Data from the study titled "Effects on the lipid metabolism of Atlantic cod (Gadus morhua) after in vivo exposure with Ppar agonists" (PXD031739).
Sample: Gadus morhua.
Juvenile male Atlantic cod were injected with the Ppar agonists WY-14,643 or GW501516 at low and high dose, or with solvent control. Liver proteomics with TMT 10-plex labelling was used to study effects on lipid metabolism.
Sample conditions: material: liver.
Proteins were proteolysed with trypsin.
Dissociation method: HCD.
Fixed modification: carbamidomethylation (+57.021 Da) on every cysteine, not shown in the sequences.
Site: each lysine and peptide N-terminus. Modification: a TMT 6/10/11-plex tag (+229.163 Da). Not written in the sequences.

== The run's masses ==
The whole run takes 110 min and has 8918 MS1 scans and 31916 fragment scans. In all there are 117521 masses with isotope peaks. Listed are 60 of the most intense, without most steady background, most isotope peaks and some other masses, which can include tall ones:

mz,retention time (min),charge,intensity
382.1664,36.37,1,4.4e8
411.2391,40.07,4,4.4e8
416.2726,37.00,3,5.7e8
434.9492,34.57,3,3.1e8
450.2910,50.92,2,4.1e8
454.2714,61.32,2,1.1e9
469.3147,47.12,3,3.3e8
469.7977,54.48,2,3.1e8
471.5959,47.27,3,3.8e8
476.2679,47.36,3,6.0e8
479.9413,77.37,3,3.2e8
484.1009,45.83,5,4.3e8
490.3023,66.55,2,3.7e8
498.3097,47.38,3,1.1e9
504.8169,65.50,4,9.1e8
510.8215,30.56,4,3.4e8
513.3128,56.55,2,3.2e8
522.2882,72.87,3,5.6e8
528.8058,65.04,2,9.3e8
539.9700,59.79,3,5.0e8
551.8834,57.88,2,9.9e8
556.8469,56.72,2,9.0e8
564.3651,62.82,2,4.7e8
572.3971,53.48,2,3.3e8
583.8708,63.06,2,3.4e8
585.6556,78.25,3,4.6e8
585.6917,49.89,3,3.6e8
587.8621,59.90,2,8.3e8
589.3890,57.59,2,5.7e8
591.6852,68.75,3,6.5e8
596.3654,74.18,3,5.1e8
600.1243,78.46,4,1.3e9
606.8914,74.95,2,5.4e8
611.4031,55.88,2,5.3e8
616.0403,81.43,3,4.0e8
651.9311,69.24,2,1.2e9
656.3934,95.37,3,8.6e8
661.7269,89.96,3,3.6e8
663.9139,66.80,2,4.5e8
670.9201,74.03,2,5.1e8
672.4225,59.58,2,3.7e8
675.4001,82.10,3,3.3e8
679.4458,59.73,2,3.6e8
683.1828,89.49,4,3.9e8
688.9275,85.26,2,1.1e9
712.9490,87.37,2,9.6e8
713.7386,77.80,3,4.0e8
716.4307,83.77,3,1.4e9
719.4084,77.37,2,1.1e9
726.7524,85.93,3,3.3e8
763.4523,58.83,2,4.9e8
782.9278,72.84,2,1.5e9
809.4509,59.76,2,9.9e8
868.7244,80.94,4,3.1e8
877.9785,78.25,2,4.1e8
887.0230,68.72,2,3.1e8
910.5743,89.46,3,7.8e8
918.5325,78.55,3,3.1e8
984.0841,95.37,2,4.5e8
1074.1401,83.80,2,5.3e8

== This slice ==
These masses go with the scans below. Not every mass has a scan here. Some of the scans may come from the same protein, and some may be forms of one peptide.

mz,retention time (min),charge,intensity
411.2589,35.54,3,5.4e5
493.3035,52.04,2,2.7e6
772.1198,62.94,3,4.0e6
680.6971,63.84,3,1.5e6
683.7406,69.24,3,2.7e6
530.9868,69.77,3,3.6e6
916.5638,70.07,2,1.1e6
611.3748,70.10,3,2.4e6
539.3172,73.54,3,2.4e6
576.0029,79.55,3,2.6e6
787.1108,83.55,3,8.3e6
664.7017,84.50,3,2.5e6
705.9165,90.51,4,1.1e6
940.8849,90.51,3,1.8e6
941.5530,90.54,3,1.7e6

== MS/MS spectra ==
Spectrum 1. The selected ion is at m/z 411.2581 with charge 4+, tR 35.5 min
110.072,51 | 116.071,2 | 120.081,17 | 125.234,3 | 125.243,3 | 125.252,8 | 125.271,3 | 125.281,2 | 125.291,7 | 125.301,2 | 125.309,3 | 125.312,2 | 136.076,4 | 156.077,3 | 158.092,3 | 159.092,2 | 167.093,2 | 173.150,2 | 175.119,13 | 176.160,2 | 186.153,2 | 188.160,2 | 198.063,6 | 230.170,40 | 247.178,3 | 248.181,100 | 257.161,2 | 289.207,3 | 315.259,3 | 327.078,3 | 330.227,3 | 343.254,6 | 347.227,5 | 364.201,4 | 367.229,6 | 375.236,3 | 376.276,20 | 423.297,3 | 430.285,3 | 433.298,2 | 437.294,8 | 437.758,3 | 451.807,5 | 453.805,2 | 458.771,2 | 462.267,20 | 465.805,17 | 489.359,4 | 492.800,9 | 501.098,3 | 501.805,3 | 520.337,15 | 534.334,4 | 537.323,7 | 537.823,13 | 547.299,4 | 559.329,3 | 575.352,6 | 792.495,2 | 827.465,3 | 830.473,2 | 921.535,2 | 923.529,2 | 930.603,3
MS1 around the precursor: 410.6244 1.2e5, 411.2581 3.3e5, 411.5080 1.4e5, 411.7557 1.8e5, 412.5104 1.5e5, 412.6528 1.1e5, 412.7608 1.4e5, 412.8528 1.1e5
Peak identities: nothing assigned
Best hit: not identified

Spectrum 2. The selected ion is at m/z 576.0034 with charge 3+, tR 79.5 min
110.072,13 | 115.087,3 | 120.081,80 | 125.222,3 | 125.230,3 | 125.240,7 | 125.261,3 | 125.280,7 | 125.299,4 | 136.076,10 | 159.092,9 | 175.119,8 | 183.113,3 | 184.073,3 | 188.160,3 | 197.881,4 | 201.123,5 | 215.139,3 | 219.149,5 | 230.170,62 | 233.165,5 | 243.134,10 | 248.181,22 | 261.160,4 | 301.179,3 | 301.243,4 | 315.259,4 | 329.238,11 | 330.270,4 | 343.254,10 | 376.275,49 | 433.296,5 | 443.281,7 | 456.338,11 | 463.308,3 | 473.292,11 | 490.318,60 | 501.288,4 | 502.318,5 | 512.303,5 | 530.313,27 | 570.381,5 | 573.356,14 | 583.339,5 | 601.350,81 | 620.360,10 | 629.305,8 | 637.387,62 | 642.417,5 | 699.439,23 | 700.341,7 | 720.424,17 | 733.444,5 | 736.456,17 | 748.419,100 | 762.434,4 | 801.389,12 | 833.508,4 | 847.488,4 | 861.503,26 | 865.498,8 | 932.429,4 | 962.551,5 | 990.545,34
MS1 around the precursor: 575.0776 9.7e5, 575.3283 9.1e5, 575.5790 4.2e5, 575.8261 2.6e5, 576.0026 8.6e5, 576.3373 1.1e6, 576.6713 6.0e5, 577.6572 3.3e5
Peak identities:
y1 +K	376.275
y2 +N	490.318
y3 +F	637.387
y4 +V	736.456
y5 +E	865.498
b1 +V	329.238
b2 +N	443.281
b3 +S	530.313
b4 +A	601.350
b5 +F	748.419
b6 +L	861.503
b7 +E	990.545
y2-NH3	473.292
y3-NH3	620.360
y5-H2O	847.488
b3-H2O	512.303
b4-H2O	583.339
a1	301.243
a3	502.318
a4	573.356
a5	720.424
a6	833.508
a7	962.551
int. LE-CO	215.139
int. FL-CO	233.165
int. LE	243.134
int. FL	261.160
immonium F	120.081
tag ion	230.170
Best hit: VNSAFLEVFNK
ID confidence: 0.99
From: Apolipoprotein Bb, tandem duplicate 1 (A0A8C5AY83)
Likely co-fragmented peptide: LLWGPMTAYQYR, charge 3, m/z 576.64; its peaks: y1 175.119, b2 456.338, y4 629.305, b3 642.417, b4 699.439, y5 700.341, y6 801.389, y7 932.429

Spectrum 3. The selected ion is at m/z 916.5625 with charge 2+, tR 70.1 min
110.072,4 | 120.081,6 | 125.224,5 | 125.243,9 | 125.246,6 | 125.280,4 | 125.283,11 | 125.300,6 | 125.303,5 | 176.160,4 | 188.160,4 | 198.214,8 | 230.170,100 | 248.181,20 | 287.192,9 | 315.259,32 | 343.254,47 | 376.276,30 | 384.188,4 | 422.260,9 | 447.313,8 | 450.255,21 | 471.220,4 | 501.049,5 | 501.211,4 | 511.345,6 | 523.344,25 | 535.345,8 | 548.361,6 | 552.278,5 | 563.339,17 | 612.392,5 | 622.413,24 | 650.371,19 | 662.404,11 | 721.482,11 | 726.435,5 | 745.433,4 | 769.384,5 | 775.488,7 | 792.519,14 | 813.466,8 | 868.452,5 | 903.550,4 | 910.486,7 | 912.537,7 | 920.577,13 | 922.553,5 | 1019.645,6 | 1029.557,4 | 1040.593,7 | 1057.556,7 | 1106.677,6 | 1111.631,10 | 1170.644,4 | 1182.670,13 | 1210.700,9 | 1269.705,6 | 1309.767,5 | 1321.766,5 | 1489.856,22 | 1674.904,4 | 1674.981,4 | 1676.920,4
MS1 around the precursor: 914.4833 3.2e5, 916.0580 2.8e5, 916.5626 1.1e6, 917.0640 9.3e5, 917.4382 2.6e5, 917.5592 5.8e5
Peak identities:
y1 +K	376.276
y2 +F	523.344
y3 +V	622.413
y4 +V	721.482
y5 +A	792.519
y6 +Q	920.577
y7 +V	1019.645
y8 +S	1106.677
y10 +TN	1321.766
y12 +PA	1489.856
y12^2	745.433
b1 +L	343.254
b3 +PA	511.345
b4 +T	612.392
b5 +N	726.435
b6 +S	813.466
b7 +V	912.537
b8 +Q	1040.593
b9 +A	1111.631
b10 +V	1210.700
b11 +V	1309.767
y5-NH3	775.488
y6-NH3	903.550
a1	315.259
int. PATN	384.188
int. PATNS	471.220
immonium F	120.081
tag ion	230.170
Best hit: LPATNSVQAVVFK
ID confidence: 0.90
From: Apolipoprotein Bb, tandem duplicate 1 (A0A8C5AY83)

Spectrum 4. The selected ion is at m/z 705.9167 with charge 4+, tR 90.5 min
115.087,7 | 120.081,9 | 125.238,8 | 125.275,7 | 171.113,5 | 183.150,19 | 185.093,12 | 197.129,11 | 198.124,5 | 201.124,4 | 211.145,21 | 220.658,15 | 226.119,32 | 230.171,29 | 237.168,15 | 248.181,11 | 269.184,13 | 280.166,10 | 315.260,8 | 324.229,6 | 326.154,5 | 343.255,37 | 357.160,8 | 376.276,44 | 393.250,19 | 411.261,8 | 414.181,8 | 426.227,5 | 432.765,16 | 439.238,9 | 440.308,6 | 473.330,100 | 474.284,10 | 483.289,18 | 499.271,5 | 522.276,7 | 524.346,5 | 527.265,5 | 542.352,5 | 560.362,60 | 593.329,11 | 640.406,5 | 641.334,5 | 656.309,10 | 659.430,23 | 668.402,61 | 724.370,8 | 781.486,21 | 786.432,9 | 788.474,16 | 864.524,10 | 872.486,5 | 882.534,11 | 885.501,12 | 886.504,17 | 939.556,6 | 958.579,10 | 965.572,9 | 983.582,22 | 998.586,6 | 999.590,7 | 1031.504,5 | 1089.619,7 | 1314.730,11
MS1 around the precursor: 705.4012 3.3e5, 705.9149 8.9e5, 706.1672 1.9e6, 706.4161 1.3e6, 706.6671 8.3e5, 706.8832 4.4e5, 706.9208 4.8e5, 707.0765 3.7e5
Peak identities:
y1 +K	376.276
y2 +P	473.330
y2^2	237.168
y3 +S	560.362
y4 +V	659.430
y5 +E	788.474
y7 +GL	958.579
y8 +M	1089.619
y10 +PQ	1314.730
b1 +I	343.255
b2 +P	440.308
b4 +PM	668.402
b5 +L	781.486
b6 +T	882.534
b7 +T	983.582
y3-H2O	542.352
b6-H2O	864.524
b7-H2O	965.572
a1	315.260
a4	640.406
int. GL	171.113
int. PL-CO	183.150
int. SP	185.093
int. PQ-CO	198.124
int. IS	201.124
int. PL	211.145
int. PQ	226.119
int. PLI	324.229
int. PPM	326.154
int. PQM	357.160
int. PLIS	411.261
int. PQMG	414.181
int. PPML	439.238
int. PLISL	524.346
int. PQMGL	527.265
int. PPMLTT	641.334
int. PQMGLE	656.309
tag ion	230.171
Best hit: IPPMLTTPLISLPQMGLEVSPK
ID confidence: 0.99
From: Apolipoprotein Bb, tandem duplicate 1 (A0A8C5AY83)

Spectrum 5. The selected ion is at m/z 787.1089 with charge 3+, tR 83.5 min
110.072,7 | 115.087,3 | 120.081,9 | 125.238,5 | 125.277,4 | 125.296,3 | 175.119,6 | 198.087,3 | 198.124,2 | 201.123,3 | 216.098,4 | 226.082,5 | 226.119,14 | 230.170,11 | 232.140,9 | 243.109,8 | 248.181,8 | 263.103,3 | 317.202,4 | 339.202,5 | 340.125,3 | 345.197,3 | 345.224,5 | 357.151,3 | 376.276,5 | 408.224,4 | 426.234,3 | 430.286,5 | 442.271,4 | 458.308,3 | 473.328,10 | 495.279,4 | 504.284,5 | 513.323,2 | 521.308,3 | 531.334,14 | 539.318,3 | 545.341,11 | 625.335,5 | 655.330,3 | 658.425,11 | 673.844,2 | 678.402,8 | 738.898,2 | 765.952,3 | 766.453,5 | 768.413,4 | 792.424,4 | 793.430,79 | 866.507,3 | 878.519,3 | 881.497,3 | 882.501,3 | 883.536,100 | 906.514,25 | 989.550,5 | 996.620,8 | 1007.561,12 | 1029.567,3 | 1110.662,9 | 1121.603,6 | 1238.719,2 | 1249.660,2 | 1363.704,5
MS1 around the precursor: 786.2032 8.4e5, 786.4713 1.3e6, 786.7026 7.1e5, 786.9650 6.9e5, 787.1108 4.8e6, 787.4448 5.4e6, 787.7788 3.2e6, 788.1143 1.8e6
Peak identities:
y1 +R	175.119
y2 +G	232.140
y3 +I	345.224
y4 +L	458.308
y5 +S	545.341
y6 +L	658.425
y8 +PQ	883.536
y8^2	442.271
y9 +I	996.620
y10 +N	1110.662
y11 +Q	1238.719
b1 +S	317.202
b2 +L	430.286
b3 +T	531.334
b4 +F	678.402
b5 +D	793.430
b6 +I	906.514
b7 +T	1007.561
b8 +N	1121.603
b9 +Q	1249.660
b10 +N	1363.704
y8-NH3	866.507
b3-H2O	513.323
b7-H2O	989.550
a6	878.519
int. TN-H2O	198.087
int. PQ-CO	198.124
int. LS	201.123
int. TN	216.098
int. PQ	226.119
int. NQ	243.109
int. FD	263.103
int. IPQ	339.202
int. NQN	357.151
int. PQLS	426.234
int. PQLSL	539.318
immonium F	120.081
tag ion	230.170
Best hit: SLTFDITNQNIPQLSLIGR
ID confidence: 0.99
From: Apolipoprotein Bb, tandem duplicate 1 (A0A8C5AY83)

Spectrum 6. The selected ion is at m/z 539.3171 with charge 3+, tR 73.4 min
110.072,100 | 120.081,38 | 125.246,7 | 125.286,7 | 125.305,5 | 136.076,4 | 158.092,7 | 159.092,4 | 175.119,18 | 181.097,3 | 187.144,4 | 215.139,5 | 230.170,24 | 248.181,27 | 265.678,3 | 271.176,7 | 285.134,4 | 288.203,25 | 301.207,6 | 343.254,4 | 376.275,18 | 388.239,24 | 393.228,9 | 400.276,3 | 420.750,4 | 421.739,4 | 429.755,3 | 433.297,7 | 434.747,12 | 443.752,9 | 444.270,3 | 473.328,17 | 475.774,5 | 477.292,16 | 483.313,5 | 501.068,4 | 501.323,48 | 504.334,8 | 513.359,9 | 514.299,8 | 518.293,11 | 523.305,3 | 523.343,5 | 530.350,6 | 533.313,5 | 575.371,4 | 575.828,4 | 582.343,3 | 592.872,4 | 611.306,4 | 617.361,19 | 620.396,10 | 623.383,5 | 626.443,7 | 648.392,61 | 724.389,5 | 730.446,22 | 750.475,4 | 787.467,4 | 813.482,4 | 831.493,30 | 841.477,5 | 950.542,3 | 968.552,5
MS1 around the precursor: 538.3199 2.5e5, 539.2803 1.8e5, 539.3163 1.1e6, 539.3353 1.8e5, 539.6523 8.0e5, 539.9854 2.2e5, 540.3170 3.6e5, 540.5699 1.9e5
Peak identities:
y1 +R	175.119
y2 +L	288.203
y4 +TE	518.293
y5 +V	617.361
y6 +L	730.446
y7 +T	831.493
y8 +H	968.552
b1 +A	301.207
b2 +S	388.239
b3 +I	501.323
b4 +F	648.392
b5^2 +H	393.228
b6^2 +T	443.752
y1-NH3	158.092
y2-NH3	271.176
y7-H2O	813.482
y8-H2O	950.542
y8-H2O^2	475.774
b3-H2O	483.313
b6-H2O^2	434.747
a3	473.328
a4	620.396
prec-H2O^3	533.313
int. TL-CO	187.144
int. TL	215.139
int. FH	285.134
immonium H	110.072
immonium F	120.081
tag ion	230.170
Best hit: ASIFHTLVTELR
ID confidence: 0.99
From: Apolipoprotein Bb, tandem duplicate 1 (A0A8C5AY83)

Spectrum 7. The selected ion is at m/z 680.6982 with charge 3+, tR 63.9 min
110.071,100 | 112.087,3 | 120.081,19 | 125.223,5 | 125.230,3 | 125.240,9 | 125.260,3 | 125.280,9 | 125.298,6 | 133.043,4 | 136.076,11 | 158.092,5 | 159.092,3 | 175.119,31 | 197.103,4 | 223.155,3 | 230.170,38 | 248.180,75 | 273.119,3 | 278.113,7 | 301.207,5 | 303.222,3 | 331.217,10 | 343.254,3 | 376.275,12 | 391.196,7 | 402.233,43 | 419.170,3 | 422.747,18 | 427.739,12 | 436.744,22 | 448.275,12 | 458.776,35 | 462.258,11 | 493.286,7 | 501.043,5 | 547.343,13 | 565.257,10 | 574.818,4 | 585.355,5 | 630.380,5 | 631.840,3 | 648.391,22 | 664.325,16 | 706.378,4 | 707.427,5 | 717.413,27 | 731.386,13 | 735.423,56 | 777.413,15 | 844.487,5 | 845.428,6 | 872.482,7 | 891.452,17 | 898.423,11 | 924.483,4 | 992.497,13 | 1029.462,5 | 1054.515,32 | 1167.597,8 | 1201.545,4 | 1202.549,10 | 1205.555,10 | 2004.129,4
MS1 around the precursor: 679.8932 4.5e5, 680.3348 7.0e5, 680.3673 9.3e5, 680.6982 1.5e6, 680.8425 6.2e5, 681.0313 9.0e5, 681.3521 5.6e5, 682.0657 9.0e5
Peak identities:
y1 +R	175.119
y3 +TD	391.196
y5 +SS	565.257
y6 +V	664.325
y7 +I	777.413
y8 +N	891.452
y9 +Y	1054.515
y10 +I	1167.597
b1 +A	301.207
b2 +F	448.275
b3 +V	547.343
b4 +T	648.391
b5 +S	735.423
b6 +H	872.482
b6^2	436.744
b7^2 +I	493.286
b8^2 +Y	574.818
b9^2 +N	631.840
y1-NH3	158.092
y2-NH3	273.119
b4-H2O	630.380
b5-H2O	717.413
b6-H2O^2	427.739
a5	707.427
a6	844.487
int. YN	278.113
immonium H	110.071
immonium R-NH3	112.087
immonium F	120.081
immonium Y	136.076
tag ion	230.170
Best hit: AFVTSHIYNIVSSTDR selected as M+1
ID confidence: 0.99
From: Apolipoprotein Bb, tandem duplicate 1 (A0A8C5AY83)

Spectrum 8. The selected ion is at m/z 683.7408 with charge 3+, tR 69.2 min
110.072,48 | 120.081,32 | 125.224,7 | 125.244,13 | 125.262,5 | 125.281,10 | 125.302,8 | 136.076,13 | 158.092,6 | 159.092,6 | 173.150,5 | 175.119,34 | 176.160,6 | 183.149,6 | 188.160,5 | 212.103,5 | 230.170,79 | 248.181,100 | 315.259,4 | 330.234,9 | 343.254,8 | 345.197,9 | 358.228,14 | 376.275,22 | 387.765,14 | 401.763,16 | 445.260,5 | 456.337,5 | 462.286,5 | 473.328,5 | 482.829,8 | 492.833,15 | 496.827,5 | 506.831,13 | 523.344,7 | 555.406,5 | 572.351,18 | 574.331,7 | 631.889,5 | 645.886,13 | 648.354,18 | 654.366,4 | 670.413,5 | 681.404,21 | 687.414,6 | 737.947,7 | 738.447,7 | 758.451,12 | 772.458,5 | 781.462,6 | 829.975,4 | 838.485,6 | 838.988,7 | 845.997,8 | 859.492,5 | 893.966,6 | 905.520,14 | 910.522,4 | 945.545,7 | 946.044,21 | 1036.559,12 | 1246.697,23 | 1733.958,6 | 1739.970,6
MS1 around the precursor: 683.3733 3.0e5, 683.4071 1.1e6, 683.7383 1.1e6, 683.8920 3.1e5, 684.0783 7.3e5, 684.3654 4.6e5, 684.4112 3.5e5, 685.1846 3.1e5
Peak identities:
y1 +R	175.119
y5	574.331
y6 +L	687.414
y7 +A	758.451
y8 +F	905.520
y9 +M	1036.559
y11 +PI	1246.697
y13^2 +SK	845.997
b1 +Q	358.228
b2 +S	445.260
b3^2 +K	401.763
b5^2 +PI	506.831
b6^2 +M	572.351
b7^2 +F	645.886
b8^2 +A	681.404
b9^2 +L	737.947
b10^2 +S	781.462
b11^2 +N	838.485
y1-NH3	158.092
b10-H2O^2	772.458
b11-NH3^2	829.975
a1	330.234
immonium F	120.081
tag ion	230.170
b9^2 iso1	738.447
b11^2 iso1	838.988
Best hit: QSKPIMFALSNVVR selected as M+1
ID confidence: 0.99
From: Apolipoprotein Bb, tandem duplicate 1 (A0A8C5AY83)

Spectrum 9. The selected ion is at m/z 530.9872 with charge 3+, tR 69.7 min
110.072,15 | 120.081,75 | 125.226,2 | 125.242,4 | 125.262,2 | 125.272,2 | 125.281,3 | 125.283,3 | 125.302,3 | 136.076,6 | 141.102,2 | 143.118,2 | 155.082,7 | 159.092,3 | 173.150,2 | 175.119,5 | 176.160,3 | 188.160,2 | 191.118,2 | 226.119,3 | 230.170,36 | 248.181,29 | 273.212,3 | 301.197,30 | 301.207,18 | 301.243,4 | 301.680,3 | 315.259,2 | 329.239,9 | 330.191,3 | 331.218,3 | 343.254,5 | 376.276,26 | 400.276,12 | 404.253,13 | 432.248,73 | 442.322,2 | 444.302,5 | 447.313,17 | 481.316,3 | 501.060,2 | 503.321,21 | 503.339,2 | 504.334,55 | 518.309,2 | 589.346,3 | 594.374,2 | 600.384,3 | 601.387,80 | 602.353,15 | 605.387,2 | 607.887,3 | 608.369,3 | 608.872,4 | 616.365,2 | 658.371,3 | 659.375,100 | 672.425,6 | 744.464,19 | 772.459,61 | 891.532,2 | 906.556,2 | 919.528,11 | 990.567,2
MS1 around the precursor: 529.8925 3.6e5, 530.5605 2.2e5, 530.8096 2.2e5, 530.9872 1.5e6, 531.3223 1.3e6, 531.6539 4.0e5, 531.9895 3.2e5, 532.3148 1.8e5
Peak identities:
y1 +K	376.276
y2 +A	447.313
y3 +G	504.334
y4 +P	601.387
y4^2	301.197
y5 +A	672.425
b1 +V	329.239
b2 +A	400.276
b4 +MA	602.353
b5 +G	659.375
b6 +I	772.459
b7 +F	919.528
b8 +A	990.567
a1	301.243
a3	503.321
a6	744.464
a7	891.532
int. PG	155.082
int. APG	226.119
immonium F	120.081
tag ion	230.170
Best hit: VAMAGIFAPGAK
ID confidence: 0.99
From: Apolipoprotein Bb, tandem duplicate 1 (A0A8C5AY83)

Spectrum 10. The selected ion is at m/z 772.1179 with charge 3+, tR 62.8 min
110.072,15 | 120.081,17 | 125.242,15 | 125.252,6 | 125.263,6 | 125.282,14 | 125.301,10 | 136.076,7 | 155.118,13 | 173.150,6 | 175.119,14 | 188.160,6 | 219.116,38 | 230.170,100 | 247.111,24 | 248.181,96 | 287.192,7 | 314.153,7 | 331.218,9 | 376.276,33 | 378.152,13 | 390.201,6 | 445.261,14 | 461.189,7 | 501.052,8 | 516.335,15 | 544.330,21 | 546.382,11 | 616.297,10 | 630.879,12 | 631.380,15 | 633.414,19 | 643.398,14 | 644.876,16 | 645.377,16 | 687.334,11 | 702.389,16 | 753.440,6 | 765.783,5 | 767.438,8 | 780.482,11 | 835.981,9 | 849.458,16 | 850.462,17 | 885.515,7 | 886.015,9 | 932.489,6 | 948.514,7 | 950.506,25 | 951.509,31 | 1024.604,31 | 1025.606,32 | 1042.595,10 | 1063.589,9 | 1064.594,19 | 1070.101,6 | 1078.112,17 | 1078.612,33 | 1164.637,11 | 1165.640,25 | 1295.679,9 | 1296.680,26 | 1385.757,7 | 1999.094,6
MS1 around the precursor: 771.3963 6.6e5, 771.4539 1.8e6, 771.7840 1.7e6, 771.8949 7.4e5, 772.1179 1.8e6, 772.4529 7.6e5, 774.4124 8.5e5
Peak identities:
y1 +K	376.276
y3 +GL	546.382
y4 +S	633.414
y5 +F	780.482
y7 +PF	1024.604
b1 +T	331.218
b2 +N	445.261
b3 +V	544.330
b4 +V	643.398
b7^2 +QCK	644.876
b5-H2O	753.440
a3	516.335
prec-NH3^3	765.783
immonium F	120.081
tag ion	230.170
b7^2 iso1	645.377
y7 iso1	1025.606
Best hit: TNVVQCKPFFSGLK selected as M+2
ID confidence: 0.90
Lower-ranked matches: TNVVQ[+0.9840]CKPFFSGLK selected as M+1 (confidence 0.05)
Deamidation and a 13C precursor both add about 1 Da.
From: Apolipoprotein Bb, tandem duplicate 1 (A0A8C5AY83)

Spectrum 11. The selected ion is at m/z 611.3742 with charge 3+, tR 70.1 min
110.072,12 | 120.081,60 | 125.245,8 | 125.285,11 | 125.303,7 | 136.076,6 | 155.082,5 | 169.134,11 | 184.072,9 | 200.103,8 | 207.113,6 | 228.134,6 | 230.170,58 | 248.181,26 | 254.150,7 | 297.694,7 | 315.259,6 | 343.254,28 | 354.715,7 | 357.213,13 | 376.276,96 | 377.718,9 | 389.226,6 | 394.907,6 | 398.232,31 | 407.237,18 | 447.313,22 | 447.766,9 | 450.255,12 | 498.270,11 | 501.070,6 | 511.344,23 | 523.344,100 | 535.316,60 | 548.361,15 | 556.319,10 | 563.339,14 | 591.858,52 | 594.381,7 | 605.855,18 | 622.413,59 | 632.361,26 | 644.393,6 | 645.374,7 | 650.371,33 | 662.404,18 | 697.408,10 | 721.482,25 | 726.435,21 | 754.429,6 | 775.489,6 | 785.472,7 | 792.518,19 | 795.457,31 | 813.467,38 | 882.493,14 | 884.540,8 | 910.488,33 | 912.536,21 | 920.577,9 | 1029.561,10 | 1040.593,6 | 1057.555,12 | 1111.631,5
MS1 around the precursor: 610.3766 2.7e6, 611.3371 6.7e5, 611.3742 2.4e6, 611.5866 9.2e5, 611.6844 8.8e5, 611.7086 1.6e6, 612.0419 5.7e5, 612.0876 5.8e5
Same neutral mass as scan 3, in a different charge state and at about the same time. The peaks in common include that scan's b8, b9, y1, y2, y3, y4, y5 and y6.
Peak identities:
y1 +K	376.276
y2 +F	523.344
y3 +V	622.413
y4 +V	721.482
y5 +A	792.518
y6 +Q	920.577
b1 +L	343.254
b3 +PA	511.344
b5 +TN	726.435
b6 +S	813.467
b7 +V	912.536
b8 +Q	1040.593
b9 +A	1111.631
y5-NH3	775.489
b4-H2O	594.381
b6-H2O	795.457
a1	315.259
a6	785.472
a7	884.540
int. QA	200.103
int. VQ	228.134
immonium F	120.081
tag ion	230.170
Best hit: LPATNSVQAVVFK
ID confidence: 0.99
From: Apolipoprotein Bb, tandem duplicate 1 (A0A8C5AY83)

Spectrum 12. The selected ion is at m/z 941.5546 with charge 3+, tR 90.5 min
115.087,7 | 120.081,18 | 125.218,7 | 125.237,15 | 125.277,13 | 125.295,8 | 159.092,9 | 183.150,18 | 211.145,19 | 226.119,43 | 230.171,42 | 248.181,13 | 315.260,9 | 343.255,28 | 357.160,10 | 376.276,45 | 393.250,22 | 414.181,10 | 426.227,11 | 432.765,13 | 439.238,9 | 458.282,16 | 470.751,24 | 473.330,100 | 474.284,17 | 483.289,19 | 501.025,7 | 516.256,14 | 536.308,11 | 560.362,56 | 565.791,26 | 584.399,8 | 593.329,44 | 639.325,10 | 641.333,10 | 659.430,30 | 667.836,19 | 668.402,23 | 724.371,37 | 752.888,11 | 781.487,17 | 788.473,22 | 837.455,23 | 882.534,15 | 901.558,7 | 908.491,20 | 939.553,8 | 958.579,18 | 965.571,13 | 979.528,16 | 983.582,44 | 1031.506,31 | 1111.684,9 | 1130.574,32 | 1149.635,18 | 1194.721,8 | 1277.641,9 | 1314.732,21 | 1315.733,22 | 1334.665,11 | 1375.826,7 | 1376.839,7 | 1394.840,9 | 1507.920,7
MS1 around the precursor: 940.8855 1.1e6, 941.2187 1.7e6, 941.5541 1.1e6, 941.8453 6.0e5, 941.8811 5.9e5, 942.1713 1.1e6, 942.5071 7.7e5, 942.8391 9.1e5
Peak identities:
y1 +K	376.276
y2 +P	473.330
y3 +S	560.362
y4 +V	659.430
y5 +E	788.473
y6 +L	901.558
y7 +G	958.579
y10 +PQM	1314.732
b1 +I	343.255
b4 +PPM	668.402
b5 +L	781.487
b6 +T	882.534
b7 +T	983.582
y8-H2O^2	536.308
b7-H2O	965.571
b11-H2O	1375.826
a1	315.260
int. PQM	357.160
int. PQMG	414.181
int. PPML	439.238
int. PPMLTT	641.333
tag ion	230.171
y10 iso1	1315.733
b11-H2O iso1	1376.839
Best hit: IPPMLTTPLISLPQMGLEVSPK selected as M+2
ID confidence: 0.99
From: Apolipoprotein Bb, tandem duplicate 1 (A0A8C5AY83)

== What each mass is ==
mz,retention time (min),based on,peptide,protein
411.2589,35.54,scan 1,no label,-
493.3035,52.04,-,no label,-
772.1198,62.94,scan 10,TNVVQCKPFFSGLK selected as M+2,"Apolipoprotein Bb, tandem duplicate 1 (A0A8C5AY83)"
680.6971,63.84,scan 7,AFVTSHIYNIVSSTDR selected as M+1,"Apolipoprotein Bb, tandem duplicate 1 (A0A8C5AY83)"
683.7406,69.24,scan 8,QSKPIMFALSNVVR selected as M+1,"Apolipoprotein Bb, tandem duplicate 1 (A0A8C5AY83)"
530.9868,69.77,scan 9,VAMAGIFAPGAK,"Apolipoprotein Bb, tandem duplicate 1 (A0A8C5AY83)"
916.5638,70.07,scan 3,LPATNSVQAVVFK,"Apolipoprotein Bb, tandem duplicate 1 (A0A8C5AY83)"
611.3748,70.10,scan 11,LPATNSVQAVVFK,"Apolipoprotein Bb, tandem duplicate 1 (A0A8C5AY83)"
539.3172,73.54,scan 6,ASIFHTLVTELR,"Apolipoprotein Bb, tandem duplicate 1 (A0A8C5AY83)"
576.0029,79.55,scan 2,VNSAFLEVFNK,"Apolipoprotein Bb, tandem duplicate 1 (A0A8C5AY83)"
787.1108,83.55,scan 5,SLTFDITNQNIPQLSLIGR,"Apolipoprotein Bb, tandem duplicate 1 (A0A8C5AY83)"
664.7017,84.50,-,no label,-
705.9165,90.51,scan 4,IPPMLTTPLISLPQMGLEVSPK,"Apolipoprotein Bb, tandem duplicate 1 (A0A8C5AY83)"
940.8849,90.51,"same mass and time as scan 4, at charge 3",IPPMLTTPLISLPQMGLEVSPK,"Apolipoprotein Bb, tandem duplicate 1 (A0A8C5AY83)"
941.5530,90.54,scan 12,IPPMLTTPLISLPQMGLEVSPK selected as M+2,"Apolipoprotein Bb, tandem duplicate 1 (A0A8C5AY83)"

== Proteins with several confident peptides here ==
- Scans 2, 3, 4, 5, 6, 7, 8, 9, 10, 11 and 12: 9 peptides of Apolipoprotein Bb, tandem duplicate 1 (A0A8C5AY83). These scans cover residues 318-329, 410-423, 564-579, 806-817, 916-929, 1042-1060, 1106-1118, 1248-1269 and 1458-1468 of its 4505 residues.